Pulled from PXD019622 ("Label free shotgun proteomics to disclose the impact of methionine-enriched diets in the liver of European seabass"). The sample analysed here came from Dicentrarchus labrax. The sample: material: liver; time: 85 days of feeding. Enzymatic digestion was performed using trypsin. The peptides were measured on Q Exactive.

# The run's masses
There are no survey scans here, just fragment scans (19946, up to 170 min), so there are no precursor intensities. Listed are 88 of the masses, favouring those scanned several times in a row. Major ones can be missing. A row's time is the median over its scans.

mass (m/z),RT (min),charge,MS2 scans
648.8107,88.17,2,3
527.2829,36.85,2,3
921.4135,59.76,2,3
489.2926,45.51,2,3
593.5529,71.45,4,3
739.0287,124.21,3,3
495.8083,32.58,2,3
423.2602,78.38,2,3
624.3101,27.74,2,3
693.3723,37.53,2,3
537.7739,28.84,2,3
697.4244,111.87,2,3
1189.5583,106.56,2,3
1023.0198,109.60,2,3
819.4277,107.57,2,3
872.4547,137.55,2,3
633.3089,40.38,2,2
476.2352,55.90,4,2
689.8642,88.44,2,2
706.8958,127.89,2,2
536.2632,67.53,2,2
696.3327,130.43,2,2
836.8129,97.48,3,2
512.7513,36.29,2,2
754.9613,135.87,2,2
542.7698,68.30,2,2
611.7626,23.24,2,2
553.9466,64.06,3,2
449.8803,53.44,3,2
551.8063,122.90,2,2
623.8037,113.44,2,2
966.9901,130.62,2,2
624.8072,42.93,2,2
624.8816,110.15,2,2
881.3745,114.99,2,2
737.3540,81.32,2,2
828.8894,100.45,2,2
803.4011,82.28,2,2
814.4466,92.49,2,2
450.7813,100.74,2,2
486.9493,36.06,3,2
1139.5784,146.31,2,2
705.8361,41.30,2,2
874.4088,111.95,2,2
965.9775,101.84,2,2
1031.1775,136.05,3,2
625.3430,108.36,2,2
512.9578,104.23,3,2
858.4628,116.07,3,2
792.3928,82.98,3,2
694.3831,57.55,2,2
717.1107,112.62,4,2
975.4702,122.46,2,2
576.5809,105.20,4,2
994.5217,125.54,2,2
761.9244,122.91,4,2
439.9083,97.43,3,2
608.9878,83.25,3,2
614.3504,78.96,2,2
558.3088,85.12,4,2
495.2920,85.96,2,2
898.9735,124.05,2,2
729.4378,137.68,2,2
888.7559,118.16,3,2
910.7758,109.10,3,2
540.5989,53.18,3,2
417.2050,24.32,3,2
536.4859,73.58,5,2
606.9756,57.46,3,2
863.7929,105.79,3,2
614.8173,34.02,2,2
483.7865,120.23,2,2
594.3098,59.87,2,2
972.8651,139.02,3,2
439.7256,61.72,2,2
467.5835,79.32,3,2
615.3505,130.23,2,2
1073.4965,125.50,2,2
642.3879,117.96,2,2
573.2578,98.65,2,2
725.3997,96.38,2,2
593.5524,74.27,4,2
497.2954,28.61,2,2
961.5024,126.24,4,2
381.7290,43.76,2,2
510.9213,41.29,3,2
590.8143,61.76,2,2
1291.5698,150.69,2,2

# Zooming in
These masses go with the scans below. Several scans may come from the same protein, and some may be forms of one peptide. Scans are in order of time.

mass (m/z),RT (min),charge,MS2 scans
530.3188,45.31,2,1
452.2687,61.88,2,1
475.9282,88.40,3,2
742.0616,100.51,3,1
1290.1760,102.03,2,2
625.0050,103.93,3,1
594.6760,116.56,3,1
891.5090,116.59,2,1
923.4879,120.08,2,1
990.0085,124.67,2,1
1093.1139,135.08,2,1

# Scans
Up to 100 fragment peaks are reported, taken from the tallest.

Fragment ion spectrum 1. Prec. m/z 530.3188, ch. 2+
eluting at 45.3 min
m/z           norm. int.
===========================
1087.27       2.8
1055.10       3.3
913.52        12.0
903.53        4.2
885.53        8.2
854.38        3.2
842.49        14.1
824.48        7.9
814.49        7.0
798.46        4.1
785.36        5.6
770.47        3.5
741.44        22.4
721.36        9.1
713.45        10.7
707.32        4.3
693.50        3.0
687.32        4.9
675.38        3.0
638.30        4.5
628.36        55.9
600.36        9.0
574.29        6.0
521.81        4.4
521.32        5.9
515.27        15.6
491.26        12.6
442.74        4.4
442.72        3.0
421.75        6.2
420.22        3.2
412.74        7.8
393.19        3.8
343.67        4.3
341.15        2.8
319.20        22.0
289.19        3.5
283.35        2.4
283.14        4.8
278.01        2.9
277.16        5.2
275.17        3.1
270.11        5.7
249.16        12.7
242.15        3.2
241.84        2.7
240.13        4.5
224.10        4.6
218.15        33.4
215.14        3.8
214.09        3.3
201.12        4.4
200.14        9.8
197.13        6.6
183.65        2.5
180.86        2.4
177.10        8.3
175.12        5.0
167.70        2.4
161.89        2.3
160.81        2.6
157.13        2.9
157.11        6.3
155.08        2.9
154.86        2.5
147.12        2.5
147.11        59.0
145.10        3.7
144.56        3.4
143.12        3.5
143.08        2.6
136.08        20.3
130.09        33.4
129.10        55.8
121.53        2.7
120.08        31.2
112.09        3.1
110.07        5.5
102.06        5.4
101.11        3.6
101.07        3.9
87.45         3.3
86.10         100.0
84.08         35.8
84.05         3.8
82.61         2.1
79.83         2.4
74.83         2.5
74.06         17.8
Matches:
  RWTALITAK 99%
From: Acid ceramidase (asah1b, A0A8C4IGN0)
Peak identities: imm. T (74.06), imm. K-NH3 (84.08), imm. L/I (86.10), imm. K (101.11), imm. R-NH3 (112.09), y1-H2O (129.10), y1-NH3 (130.09), y1 (147.11), IT-H2O internal (197.13), y2-H2O (200.14), y2-NH3 (201.12), IT internal (215.14), y2 (218.15), y3 (319.20), b7-H2O++ (412.74), b7++ (421.75), b4 (515.27), precursor-H2O++ (521.32), precursor-NH3++ (521.81), a5 (600.36), b5 (628.36), a6 (713.45), b6 (741.44), a7 (814.49), b7-H2O (824.48), b7 (842.49), y8-H2O (885.53), y8 (903.53), b8 (913.52)
Probably co-isolated: IYFM[+15.9949]AGTSR, 2+, precursor 531.26. Ions: y1 (175.12), b2 (277.16), y4 (420.22), y5 (491.26), y6 (638.30), y7 (785.36)

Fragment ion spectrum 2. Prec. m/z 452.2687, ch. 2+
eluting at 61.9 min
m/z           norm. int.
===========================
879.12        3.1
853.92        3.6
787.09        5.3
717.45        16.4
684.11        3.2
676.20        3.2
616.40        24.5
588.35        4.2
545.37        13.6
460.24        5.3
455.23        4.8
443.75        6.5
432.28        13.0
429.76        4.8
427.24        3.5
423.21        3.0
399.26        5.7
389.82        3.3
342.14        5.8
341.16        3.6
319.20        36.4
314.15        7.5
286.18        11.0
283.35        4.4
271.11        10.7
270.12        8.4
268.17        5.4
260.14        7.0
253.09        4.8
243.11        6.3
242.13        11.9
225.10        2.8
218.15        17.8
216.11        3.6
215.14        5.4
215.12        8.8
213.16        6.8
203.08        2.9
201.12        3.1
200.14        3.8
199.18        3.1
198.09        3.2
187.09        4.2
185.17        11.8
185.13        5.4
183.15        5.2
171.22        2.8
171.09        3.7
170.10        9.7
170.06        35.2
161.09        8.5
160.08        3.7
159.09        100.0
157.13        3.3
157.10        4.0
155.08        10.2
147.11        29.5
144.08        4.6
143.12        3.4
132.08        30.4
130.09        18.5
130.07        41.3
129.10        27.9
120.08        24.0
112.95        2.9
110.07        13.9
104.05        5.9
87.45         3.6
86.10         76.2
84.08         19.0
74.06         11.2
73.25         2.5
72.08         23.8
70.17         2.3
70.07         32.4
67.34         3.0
Compared with scan 1, this peptide measures about 156.10 Da lighter. The peaks in common include scan 1's y1, y2 and y3.
Matches:
  WTALITAK 99%
From: Acid ceramidase (asah1b, A0A8C4IGN0)
Peak identities: imm. T (74.06), imm. K-NH3 (84.08), imm. L/I (86.10), y1-H2O (129.10), y1-NH3 (130.09), y1 (147.11), AL-CO internal (157.13), imm. W (159.09), AL internal (185.13), y2-H2O (200.14), y2-NH3 (201.12), IT internal (215.14), y2 (218.15), a2 (260.14), TAL-H2O internal (268.17), b2-H2O (270.12), TAL internal (286.18), y3 (319.20), b3-H2O (341.16), TALI internal (399.26), y4 (432.28), precursor-NH3++ (443.75), y5 (545.37), y6 (616.40), y7 (717.45)

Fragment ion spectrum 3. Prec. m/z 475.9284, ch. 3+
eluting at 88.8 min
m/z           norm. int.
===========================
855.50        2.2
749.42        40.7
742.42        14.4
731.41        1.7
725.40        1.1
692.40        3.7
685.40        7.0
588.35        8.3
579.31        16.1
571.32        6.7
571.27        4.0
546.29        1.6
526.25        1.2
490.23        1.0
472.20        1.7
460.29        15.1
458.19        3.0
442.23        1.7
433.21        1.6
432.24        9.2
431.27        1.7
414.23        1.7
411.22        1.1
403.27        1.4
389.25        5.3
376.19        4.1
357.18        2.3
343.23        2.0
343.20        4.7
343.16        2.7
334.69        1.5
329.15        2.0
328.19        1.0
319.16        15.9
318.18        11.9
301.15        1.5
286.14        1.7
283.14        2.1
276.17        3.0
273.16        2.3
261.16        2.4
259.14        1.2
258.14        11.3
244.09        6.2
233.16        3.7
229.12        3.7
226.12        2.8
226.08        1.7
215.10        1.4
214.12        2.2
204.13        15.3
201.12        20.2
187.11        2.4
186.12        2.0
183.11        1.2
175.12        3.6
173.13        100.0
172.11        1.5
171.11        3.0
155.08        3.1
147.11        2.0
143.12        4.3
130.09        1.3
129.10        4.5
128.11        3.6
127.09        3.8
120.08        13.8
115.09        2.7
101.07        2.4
Matches:
  IDVNEIGPQALTR 99%
From: Hemoglobin-beta (G5CUP5) (or a close relative)
Peak identities: imm. Q (101.07), y1 (175.12), y3-H2O++ (186.12), a2 (201.12), b2 (229.12), y2-NH3 (259.14), y2 (276.17), GPQ internal (283.14), b3 (328.19), DVN internal (329.15), y6-NH3++ (334.69), VNE internal (343.16), y6++ (343.20), NEI internal (357.18), y3 (389.25), a4 (414.23), b4 (442.23), DVNE internal (458.19), y4 (460.29), b5 (571.27), y5-NH3 (571.32), y5 (588.35), y6 (685.40), y7-NH3 (725.40), y7 (742.42), y8 (855.50)

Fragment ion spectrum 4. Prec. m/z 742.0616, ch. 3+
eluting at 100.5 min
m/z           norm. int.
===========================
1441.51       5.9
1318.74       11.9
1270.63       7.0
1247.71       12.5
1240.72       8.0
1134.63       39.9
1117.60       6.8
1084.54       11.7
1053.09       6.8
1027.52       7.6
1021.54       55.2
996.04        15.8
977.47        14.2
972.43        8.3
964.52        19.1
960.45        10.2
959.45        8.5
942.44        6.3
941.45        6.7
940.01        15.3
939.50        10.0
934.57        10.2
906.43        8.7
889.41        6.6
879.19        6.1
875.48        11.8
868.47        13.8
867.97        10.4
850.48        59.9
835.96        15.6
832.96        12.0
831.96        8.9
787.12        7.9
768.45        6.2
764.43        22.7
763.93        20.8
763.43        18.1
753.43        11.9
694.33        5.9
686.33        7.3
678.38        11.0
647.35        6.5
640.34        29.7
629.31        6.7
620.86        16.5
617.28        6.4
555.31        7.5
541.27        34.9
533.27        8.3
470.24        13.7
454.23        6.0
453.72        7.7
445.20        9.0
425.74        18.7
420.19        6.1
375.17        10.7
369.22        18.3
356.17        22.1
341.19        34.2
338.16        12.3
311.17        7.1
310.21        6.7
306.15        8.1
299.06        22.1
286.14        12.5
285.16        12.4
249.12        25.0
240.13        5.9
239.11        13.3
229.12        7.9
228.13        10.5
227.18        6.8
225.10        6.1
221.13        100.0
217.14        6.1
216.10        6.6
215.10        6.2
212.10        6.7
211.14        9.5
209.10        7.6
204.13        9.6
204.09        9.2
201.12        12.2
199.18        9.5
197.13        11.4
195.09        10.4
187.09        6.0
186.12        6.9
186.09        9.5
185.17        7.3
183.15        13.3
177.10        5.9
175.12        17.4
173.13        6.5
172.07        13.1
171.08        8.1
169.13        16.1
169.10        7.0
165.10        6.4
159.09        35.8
Matches:
  TFGNLSTNAAILGNPLVAEHGK 99%
From: Hemoglobin-beta (G5CUP5) (or a close relative)
Peak identities: GN internal (172.07), LS-CO internal (173.13), PL-CO internal (183.15), NA internal (186.09), y2-H2O (186.12), HG internal (195.09), IL-CO internal (199.18), LS internal (201.12), y2 (204.13), PL internal (211.14), NP internal (212.10), TN internal (216.10), a2 (221.13), IL internal (227.18), NL internal (228.13), b2 (249.12), GNL internal (285.16), b3 (306.15), PLV internal (310.21), y3 (341.19), b4 (420.19), y8++ (425.74), y4 (470.24), b5 (533.27), y5 (541.27), y6 (640.34), PLVAEH internal (647.35), y7 (753.43), y8 (850.48), b9 (906.43), b10-H2O (959.45), b10-NH3 (960.45), y9 (964.52), b10 (977.47), y10 (1021.54), y11-NH3 (1117.60), y11 (1134.63), y12 (1247.71), y13 (1318.74)

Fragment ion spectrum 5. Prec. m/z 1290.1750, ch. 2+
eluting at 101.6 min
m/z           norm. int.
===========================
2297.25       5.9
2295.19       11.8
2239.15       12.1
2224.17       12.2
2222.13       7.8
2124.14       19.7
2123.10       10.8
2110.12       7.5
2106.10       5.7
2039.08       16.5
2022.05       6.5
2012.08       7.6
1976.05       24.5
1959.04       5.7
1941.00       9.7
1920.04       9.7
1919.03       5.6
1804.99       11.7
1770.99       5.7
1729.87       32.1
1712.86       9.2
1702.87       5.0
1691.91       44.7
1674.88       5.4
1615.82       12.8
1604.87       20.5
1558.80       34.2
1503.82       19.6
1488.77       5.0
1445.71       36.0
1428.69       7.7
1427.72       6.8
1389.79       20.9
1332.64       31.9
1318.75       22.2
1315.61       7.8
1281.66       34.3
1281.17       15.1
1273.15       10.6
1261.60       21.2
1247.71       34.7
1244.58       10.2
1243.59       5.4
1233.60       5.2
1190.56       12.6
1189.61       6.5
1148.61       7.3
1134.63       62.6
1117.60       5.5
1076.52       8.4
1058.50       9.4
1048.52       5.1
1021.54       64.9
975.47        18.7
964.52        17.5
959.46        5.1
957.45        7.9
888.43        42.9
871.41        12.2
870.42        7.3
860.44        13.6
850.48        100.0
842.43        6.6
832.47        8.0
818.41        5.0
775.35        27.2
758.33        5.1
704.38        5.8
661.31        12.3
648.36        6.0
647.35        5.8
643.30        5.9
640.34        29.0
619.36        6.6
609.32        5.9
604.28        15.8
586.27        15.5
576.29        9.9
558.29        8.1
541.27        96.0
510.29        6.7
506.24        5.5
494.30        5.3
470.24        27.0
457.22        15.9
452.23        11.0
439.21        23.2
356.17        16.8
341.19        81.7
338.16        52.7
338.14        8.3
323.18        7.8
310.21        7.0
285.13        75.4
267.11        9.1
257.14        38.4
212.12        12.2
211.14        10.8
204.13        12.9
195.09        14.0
Compared with scan 4, this peptide measures about 355.17 Da heavier. Recurring here: that scan's y5, y6, y8, y9, y10, y11, y12 and y13. Moved by the same mass: that scan's b2 to 604.28 (b5 here), b3 to 661.31 (b6 here), b4 to 775.35 (b7 here), b5 to 888.43 (b8 here), b9 to 1261.60 (b12 here).
Matches:
  HFATFGNLSTNAAILGNPLVAEHGK 99%
From: Hemoglobin-beta (G5CUP5) (or a close relative)
Peak identities: HG internal (195.09), y2 (204.13), PL internal (211.14), a2 (257.14), EH internal (267.11), b2 (285.13), PLV internal (310.21), y3-H2O (323.18), AEH internal (338.14), b3-H2O (338.16), y3 (341.19), b3 (356.17), b4-H2O (439.21), y4-H2O (452.23), b4 (457.22), y4 (470.24), PLVAE internal (510.29), y5 (541.27), a5 (576.29), b5-H2O (586.27), b5 (604.28), y6 (640.34), b6-H2O (643.30), PLVAEH internal (647.35), b6 (661.31), b7-NH3 (758.33), b7 (775.35), y8-H2O (832.47), y8 (850.48), a8 (860.44), b8-H2O (870.42), b8-NH3 (871.41), b8 (888.43), b9-H2O (957.45), y9 (964.52), b9 (975.47), y10 (1021.54), a10 (1048.52), b10-H2O (1058.50), b10 (1076.52), y11-NH3 (1117.60), y11 (1134.63), b11 (1190.56), a12 (1233.60), b12-H2O (1243.59), y12 (1247.71), b12 (1261.60), precursor-H2O++ (1281.17), precursor-NH3++ (1281.66), b13-NH3 (1315.61), y13 (1318.75), b13 (1332.64), y14 (1389.79), b14-NH3 (1428.69), b14 (1445.71), y15 (1503.82), b15 (1558.80), y16 (1604.87), b16 (1615.82), y17-NH3 (1674.88), y17 (1691.91), b17 (1729.87), y18 (1804.99), y19 (1919.03), y19 13C (1920.04), y20-NH3 (1959.04), y20 (1976.05), b20-NH3 (2022.05), b20 (2039.08), y21-NH3 (2106.10), b21 (2110.12), y21 (2123.10), b22-NH3 (2222.13), y22 (2224.17), b22 (2239.15), y23 (2295.19)

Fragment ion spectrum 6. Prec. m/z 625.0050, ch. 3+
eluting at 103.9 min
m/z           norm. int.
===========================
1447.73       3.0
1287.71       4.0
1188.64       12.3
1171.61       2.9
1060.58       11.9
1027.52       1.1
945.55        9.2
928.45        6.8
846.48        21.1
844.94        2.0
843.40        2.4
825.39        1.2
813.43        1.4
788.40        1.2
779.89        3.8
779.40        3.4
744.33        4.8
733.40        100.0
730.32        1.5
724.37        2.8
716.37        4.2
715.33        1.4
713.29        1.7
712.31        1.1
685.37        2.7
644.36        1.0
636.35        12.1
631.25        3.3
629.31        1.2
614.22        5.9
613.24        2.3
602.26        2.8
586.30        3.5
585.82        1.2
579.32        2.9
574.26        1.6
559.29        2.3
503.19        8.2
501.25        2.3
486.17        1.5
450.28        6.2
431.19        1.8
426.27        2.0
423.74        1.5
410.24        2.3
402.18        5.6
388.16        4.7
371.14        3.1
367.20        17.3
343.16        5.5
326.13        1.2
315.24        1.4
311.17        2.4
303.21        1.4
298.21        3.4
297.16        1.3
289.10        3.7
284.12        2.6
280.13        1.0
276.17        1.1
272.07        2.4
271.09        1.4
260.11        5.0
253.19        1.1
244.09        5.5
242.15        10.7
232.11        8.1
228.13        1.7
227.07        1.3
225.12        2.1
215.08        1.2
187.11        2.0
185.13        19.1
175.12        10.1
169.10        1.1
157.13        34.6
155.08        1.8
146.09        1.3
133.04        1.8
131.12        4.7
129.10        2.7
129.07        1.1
Matches:
  AILQC[+57.0215]VQDVLPGEFKR 99%
From: Histamine N-methyltransferase (LOC127366064, A0A8C4NUR8)
Peak identities: imm. C(cam) (133.04), PG internal (155.08), a2 (157.13), y1 (175.12), b2 (185.13), VQ internal (228.13), C[+57.0215]V-CO internal (232.11), LQ internal (242.15), QD internal (244.09), C[+57.0215]V internal (260.11), FK internal (276.17), PGE internal (284.12), QC[+57.0215] internal (289.10), b3 (298.21), y2 (303.21), VQD internal (343.16), y6++ (367.20), QC[+57.0215]V internal (388.16), LQC[+57.0215] internal (402.18), y7++ (423.74), b4 (426.27), PGEF internal (431.19), y3 (450.28), LQC[+57.0215]V internal (501.25), C[+57.0215]VQD internal (503.19), PGEFK internal (559.29), y4 (579.32), y10-H2O++ (585.82), b5 (586.30), y5 (636.35), y11++ (644.36), b6 (685.37), y6-NH3 (716.37), y12++ (724.37), y6 (733.40), y13-H2O++ (779.40), y13-NH3++ (779.89), y13++ (788.40), b7 (813.43), y14++ (844.94), y7 (846.48), b8 (928.45), y8 (945.55), b9 (1027.52), y9 (1060.58), y10-NH3 (1171.61), y10 (1188.64), y11 (1287.71), y12 (1447.73)

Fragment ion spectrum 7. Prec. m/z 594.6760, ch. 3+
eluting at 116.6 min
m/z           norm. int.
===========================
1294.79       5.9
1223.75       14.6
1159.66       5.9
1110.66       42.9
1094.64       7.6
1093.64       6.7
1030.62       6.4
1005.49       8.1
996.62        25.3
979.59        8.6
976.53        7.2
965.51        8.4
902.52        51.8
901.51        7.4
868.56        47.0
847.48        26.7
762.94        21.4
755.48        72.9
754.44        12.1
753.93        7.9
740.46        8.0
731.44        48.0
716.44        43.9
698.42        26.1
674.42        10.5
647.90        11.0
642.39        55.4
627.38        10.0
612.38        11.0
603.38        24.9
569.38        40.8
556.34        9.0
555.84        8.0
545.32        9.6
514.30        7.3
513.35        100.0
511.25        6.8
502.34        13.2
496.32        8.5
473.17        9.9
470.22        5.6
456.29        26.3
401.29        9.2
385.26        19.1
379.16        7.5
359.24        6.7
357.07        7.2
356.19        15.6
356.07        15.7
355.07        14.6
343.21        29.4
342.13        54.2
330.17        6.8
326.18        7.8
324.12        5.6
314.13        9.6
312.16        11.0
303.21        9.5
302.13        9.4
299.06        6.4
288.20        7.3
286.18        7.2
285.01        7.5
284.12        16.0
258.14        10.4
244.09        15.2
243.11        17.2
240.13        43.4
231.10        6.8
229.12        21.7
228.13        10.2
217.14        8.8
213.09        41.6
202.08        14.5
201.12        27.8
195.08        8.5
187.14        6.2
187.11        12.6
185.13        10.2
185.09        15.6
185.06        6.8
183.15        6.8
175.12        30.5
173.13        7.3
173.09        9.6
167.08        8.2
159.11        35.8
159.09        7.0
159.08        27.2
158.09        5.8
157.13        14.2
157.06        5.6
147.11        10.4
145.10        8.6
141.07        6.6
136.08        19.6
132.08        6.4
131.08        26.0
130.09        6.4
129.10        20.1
Matches:
  ASVETALNQLLEPIRK 99%
From: Tyrosine--tRNA ligase (yars1, A0A8C4F954)
Peak identities: y1-H2O (129.10), y1-NH3 (130.09), a2 (131.08), b2-H2O (141.07), y1 (147.11), b2 (159.08), b3-H2O (240.13), b3 (258.14), ETA-H2O internal (284.12), TAL internal (286.18), ETA internal (302.13), y2 (303.21), VET-H2O internal (312.16), VET internal (330.17), LNQ internal (356.19), b5-H2O (470.22), y4-NH3 (496.32), y4 (513.35), y9++ (555.84), y9++ 13C (556.34), y10++ (612.38), y5 (642.39), y11++ (647.90), y12++ (698.42), y13-H2O++ (753.93), y13-H2O++ 13C (754.44), y6 (755.48), y13++ (762.94), y15-NH3++ (847.48), y7 (868.56), y8-NH3 (979.59), y8 (996.62), y9-NH3 (1093.64), y9-NH3 13C (1094.64), y9 (1110.66), y10 (1223.75), y11 (1294.79)

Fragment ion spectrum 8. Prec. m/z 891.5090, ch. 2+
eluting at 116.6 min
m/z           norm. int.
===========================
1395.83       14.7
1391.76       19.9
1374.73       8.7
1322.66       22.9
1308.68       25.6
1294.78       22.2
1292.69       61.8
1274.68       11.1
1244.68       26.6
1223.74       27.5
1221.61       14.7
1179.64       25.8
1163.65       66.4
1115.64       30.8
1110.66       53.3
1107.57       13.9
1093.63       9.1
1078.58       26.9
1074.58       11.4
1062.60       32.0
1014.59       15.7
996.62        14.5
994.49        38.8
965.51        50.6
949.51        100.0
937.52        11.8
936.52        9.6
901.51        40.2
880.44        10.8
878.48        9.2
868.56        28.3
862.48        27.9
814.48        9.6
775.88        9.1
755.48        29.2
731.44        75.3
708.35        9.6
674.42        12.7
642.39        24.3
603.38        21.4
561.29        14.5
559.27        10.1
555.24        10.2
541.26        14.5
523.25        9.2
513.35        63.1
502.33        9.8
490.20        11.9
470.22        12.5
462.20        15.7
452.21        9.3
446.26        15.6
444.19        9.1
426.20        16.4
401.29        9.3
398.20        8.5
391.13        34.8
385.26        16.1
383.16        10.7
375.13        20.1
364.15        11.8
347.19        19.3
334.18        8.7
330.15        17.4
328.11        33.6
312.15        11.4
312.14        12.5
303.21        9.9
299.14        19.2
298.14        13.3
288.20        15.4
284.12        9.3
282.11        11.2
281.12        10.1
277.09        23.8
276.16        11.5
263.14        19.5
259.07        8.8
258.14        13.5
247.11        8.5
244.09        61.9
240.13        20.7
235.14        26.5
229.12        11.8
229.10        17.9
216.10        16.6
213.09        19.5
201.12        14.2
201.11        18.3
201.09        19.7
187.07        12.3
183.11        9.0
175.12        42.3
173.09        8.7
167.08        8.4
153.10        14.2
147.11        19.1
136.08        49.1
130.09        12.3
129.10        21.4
Same neutral mass as scan 7, at another charge and at about the same time. The peaks in common include scan 7's y4, y5, y6, y7, y8, y9, y10 and y11.
Matches:
  ASVETALNQLLEPIRK 99%
From: Tyrosine--tRNA ligase (yars1, A0A8C4F954)
Peak identities: y1-H2O (129.10), y1-NH3 (130.09), y1 (147.11), b3-H2O (240.13), b3 (258.14), y2 (303.21), b5-H2O (470.22), y4 (513.35), b6-H2O (541.26), b6 (559.27), y5 (642.39), y6 (755.48), y7 (868.56), y8 (996.62), y9-NH3 (1093.63), y9 (1110.66), y10 (1223.74), y11 (1294.78), y12 (1395.83)
Probably co-isolated: DDPMTNLNTAFDVAEK, 2+, precursor 890.91. Ions: y2 (276.16), b3 (328.11), y3 (347.19), y4 (446.26), y5 (561.29), y6 (708.35), y8 (880.44), y9 (994.49), y10 (1107.57), y11 (1221.61), y12 (1322.66)

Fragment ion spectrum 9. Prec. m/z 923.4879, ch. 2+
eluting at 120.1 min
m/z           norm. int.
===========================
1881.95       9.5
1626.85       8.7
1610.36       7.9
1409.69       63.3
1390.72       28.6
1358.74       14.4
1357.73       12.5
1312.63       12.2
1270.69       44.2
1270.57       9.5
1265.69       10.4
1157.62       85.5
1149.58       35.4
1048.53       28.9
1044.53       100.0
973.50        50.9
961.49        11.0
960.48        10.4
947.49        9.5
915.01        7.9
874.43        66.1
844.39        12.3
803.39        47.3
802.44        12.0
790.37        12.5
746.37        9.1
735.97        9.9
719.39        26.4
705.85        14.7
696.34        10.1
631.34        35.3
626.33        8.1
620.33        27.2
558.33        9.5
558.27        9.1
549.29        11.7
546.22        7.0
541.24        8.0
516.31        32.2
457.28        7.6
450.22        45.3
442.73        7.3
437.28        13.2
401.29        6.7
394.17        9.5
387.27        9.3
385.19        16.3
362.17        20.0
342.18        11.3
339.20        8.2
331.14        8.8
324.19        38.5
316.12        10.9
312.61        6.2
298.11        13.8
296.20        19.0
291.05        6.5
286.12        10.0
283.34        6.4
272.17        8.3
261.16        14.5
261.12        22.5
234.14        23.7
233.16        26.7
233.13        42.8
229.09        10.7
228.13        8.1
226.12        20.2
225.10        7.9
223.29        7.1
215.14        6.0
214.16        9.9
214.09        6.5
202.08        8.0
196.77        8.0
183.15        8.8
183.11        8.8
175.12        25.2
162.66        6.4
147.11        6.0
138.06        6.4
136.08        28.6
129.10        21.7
Matches:
  FLNNSILAVAGDDEIVR 99%
From: P21-activated protein kinase-interacting protein 1-like (pak1ip1, A0A8C4IT70)
Peak identities: y1 (175.12), VAG internal (228.13), a2 (233.16), b2 (261.16), NNS-H2O internal (298.11), NNS internal (316.12), LNN internal (342.18), y3 (387.27), y4 (516.31), b5-H2O (558.27), y5 (631.34), y6 (746.37), b7 (802.44), y7 (803.39), y8 (874.43), y9 (973.50), y10 (1044.53), y11 (1157.62), y12 (1270.69), y13 (1357.73), y13 13C (1358.74)

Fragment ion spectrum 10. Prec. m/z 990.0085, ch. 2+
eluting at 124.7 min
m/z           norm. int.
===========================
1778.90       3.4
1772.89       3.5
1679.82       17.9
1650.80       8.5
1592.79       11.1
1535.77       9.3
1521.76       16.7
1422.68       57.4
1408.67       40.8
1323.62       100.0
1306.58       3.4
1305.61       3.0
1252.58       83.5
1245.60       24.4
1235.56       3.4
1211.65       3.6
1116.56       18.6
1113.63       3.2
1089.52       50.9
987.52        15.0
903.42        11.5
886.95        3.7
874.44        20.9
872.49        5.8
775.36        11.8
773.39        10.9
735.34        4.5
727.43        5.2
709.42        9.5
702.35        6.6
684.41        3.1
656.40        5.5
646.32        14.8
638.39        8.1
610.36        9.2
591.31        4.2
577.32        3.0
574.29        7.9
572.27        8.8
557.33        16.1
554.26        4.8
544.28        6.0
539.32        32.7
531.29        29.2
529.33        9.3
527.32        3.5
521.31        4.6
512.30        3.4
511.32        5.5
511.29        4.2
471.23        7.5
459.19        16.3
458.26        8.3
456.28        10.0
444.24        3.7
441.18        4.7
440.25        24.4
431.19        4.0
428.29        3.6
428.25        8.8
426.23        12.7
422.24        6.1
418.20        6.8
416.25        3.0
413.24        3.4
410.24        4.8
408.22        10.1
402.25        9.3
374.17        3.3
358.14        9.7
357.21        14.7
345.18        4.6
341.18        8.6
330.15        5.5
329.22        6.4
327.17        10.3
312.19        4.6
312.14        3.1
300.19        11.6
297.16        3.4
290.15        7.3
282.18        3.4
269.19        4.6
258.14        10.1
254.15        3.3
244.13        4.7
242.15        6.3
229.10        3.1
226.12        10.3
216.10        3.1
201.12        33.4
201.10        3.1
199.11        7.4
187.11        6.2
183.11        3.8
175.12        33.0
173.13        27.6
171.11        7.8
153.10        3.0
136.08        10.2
Matches:
  TVVSGLVAYVSQEDLQDR 99%
From: Tyrosine--tRNA ligase (yars1, A0A8C4F954)
Peak identities: imm. Y (136.08), GL internal (171.11), a2 (173.13), y1 (175.12), b2-H2O (183.11), VS internal (187.11), b2 (201.12), SQ internal (216.10), VSG-H2O internal (226.12), LQ internal (242.15), VSG internal (244.13), SGL internal (258.14), b3-H2O (282.18), y2 (290.15), b3 (300.19), VSGL internal (357.21), a5 (416.25), y3 (418.20), b5-H2O (426.23), b5 (444.24), a6 (529.33), y4 (531.29), b6-H2O (539.32), b6 (557.33), b7-H2O (638.39), y5 (646.32), b7 (656.40), b8-H2O (709.42), b8 (727.43), y6 (775.36), b9-H2O (872.49), y7 (903.42), y9 (1089.52), y10-NH3 (1235.56), y10 (1252.58), y11-H2O (1305.61), y11-NH3 (1306.58), y11 (1323.62), y12 (1422.68), y13 (1535.77), y14 (1592.79), y15 (1679.82), y16 (1778.90)

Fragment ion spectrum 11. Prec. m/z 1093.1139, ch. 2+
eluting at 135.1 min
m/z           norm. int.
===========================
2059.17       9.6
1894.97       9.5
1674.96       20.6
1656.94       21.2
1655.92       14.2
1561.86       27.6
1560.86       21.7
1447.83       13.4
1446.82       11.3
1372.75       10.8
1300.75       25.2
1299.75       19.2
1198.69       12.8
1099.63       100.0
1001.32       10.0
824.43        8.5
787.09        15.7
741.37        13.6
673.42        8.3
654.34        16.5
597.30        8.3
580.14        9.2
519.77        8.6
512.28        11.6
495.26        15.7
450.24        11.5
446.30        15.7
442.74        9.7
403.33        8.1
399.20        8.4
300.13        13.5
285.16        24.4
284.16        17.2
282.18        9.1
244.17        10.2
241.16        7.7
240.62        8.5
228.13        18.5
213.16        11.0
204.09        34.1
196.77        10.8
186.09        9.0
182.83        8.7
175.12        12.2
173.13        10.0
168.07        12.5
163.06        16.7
Matches:
  LNGQVLNFTVPLTDQVSVIK 99%
From: Splicing factor 3A subunit 1 (A0A8C4DF62)
Peak identities: GQ internal (186.09), VL internal (213.16), b2 (228.13), b3 (285.16), NGQ internal (300.13), NGQV internal (399.20), y4 (446.30), b5-NH3 (495.26), b5 (512.28), PLTDQV internal (654.34), y6 (673.42), y10 (1099.63), y11 (1198.69), y12 (1299.75), y12 13C (1300.75), y13 (1446.82), y13 13C (1447.83), y14 (1560.86), y14 13C (1561.86), y15-H2O (1655.92), y15-H2O 13C (1656.94)

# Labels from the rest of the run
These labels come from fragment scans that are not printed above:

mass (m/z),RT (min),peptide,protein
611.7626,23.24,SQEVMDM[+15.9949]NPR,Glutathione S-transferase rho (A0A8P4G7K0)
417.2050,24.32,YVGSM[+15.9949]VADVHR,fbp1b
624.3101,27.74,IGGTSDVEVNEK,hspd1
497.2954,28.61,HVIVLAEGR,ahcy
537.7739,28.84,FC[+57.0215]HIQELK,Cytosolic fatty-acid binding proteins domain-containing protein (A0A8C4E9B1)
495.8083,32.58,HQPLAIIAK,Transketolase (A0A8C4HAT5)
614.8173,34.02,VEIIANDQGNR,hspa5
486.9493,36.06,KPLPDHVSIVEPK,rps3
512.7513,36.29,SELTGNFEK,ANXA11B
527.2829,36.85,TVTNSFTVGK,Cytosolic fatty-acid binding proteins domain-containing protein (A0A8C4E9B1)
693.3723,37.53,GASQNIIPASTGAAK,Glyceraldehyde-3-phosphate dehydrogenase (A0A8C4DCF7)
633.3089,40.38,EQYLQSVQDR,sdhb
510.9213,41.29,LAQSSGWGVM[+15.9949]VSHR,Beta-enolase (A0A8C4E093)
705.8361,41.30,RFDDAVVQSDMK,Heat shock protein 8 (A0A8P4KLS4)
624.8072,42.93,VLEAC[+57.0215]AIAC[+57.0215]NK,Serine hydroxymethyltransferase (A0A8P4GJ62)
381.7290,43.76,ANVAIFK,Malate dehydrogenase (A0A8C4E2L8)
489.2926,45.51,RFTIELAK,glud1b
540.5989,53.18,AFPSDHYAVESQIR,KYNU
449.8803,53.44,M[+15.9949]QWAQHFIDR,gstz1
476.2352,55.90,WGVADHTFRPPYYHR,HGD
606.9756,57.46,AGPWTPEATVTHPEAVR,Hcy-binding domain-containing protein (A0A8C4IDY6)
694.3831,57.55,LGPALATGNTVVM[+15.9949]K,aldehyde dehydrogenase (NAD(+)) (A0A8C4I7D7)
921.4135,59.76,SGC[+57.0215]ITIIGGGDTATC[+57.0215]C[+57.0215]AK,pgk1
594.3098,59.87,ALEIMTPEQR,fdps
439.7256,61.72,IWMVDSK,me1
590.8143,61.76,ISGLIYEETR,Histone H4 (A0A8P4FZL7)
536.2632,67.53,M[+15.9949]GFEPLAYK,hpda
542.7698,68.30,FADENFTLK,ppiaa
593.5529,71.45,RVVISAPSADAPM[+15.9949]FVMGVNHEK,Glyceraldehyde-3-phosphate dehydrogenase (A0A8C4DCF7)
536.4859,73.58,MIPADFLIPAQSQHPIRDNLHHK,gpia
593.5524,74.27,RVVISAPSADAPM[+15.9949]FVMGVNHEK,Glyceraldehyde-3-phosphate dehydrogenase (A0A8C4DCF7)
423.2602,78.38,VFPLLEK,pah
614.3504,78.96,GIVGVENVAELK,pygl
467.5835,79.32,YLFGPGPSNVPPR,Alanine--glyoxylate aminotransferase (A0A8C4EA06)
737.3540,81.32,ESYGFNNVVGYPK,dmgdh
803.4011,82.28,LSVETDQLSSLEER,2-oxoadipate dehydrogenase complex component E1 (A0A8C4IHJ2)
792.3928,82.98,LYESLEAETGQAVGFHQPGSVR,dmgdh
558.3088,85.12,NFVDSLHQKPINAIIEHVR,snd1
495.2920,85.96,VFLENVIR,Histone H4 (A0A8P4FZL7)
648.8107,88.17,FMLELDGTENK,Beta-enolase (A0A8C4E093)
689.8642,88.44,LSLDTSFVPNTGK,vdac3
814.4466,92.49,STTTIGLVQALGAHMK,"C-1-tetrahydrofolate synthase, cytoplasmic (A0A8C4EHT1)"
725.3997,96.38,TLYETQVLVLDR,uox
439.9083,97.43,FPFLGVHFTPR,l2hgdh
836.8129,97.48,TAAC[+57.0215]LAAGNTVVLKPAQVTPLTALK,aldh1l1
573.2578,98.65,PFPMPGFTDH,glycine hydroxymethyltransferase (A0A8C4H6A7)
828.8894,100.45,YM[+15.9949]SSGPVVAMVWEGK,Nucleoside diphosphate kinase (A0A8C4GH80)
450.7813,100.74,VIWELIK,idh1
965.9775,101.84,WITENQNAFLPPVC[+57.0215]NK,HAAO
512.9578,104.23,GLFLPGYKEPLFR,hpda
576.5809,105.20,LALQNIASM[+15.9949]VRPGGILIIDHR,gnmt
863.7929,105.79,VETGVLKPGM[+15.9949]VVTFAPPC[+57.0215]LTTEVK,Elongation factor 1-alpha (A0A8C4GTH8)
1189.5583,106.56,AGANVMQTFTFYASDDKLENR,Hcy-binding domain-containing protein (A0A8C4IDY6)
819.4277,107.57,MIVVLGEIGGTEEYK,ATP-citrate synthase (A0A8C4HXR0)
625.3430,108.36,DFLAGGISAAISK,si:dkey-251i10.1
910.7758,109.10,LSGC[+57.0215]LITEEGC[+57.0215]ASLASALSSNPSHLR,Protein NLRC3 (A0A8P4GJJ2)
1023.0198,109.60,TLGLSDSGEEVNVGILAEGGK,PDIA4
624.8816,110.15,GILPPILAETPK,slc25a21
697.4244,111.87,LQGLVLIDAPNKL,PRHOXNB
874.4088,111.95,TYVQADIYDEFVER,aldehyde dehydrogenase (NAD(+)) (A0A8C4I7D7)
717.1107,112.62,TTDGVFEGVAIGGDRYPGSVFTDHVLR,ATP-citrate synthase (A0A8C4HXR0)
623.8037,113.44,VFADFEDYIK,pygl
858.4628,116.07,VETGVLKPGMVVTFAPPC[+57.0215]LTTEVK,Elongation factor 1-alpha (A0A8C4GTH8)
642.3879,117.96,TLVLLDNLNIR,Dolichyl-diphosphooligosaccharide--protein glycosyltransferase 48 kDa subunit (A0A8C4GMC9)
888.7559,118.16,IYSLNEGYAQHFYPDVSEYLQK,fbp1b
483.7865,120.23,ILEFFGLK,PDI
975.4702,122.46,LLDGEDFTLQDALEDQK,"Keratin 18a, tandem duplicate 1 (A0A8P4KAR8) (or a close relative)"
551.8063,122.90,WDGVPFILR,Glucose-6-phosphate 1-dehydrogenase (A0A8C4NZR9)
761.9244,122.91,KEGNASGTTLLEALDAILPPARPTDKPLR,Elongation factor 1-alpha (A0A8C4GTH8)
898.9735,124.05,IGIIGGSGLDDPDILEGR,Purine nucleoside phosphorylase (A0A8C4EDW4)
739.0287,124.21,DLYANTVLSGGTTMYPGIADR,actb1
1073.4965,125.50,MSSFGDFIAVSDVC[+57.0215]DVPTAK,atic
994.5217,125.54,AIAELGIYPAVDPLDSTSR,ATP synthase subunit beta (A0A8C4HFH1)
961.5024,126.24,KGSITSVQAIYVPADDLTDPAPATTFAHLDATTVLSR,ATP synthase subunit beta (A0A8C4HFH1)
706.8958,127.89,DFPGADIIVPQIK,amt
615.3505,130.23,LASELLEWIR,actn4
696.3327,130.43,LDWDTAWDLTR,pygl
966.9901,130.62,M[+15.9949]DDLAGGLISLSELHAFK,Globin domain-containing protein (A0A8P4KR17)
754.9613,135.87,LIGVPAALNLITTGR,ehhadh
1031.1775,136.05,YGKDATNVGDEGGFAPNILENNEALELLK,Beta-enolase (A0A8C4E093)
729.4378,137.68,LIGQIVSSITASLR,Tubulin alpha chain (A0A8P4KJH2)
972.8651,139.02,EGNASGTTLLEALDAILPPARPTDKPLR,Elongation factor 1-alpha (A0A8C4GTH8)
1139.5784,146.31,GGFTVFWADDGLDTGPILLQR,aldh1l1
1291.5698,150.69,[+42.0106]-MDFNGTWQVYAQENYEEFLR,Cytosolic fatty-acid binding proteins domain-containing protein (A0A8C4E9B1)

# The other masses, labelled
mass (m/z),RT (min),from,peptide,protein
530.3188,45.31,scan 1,RWTALITAK,asah1b
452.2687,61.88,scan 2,WTALITAK,asah1b
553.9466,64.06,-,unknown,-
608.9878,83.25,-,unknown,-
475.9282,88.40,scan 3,IDVNEIGPQALTR,Hemoglobin-beta (G5CUP5) (or a close relative)
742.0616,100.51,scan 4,TFGNLSTNAAILGNPLVAEHGK,Hemoglobin-beta (G5CUP5) (or a close relative)
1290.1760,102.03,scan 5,HFATFGNLSTNAAILGNPLVAEHGK,Hemoglobin-beta (G5CUP5) (or a close relative)
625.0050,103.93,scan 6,AILQC[+57.0215]VQDVLPGEFKR,Histamine N-methyltransferase (A0A8C4NUR8)
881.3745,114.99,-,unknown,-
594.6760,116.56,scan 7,ASVETALNQLLEPIRK,yars1
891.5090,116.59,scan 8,ASVETALNQLLEPIRK,yars1
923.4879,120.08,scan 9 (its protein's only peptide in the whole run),FLNNSILAVAGDDEIVR,pak1ip1 (rests on one peptide)
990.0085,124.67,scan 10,TVVSGLVAYVSQEDLQDR,yars1
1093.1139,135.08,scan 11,LNGQVLNFTVPLTDQVSVIK,Splicing factor 3A subunit 1 (A0A8C4DF62)
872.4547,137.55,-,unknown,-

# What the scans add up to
- Scans 1 and 2: 2 peptides of Acid ceramidase (asah1b, A0A8C4IGN0). These scans cover residues 58-66 of its 392 residues.
- Scans 3, 4 and 5: 3 peptides of Hemoglobin-beta (G5CUP5). These scans cover residues 19-31 and 42-66 of its 139 residues.
- Scans 7, 8 and 10: 2 peptides of Tyrosine--tRNA ligase (yars1, A0A8C4F954). These scans cover residues 311-326 and 407-424 of its 534 residues.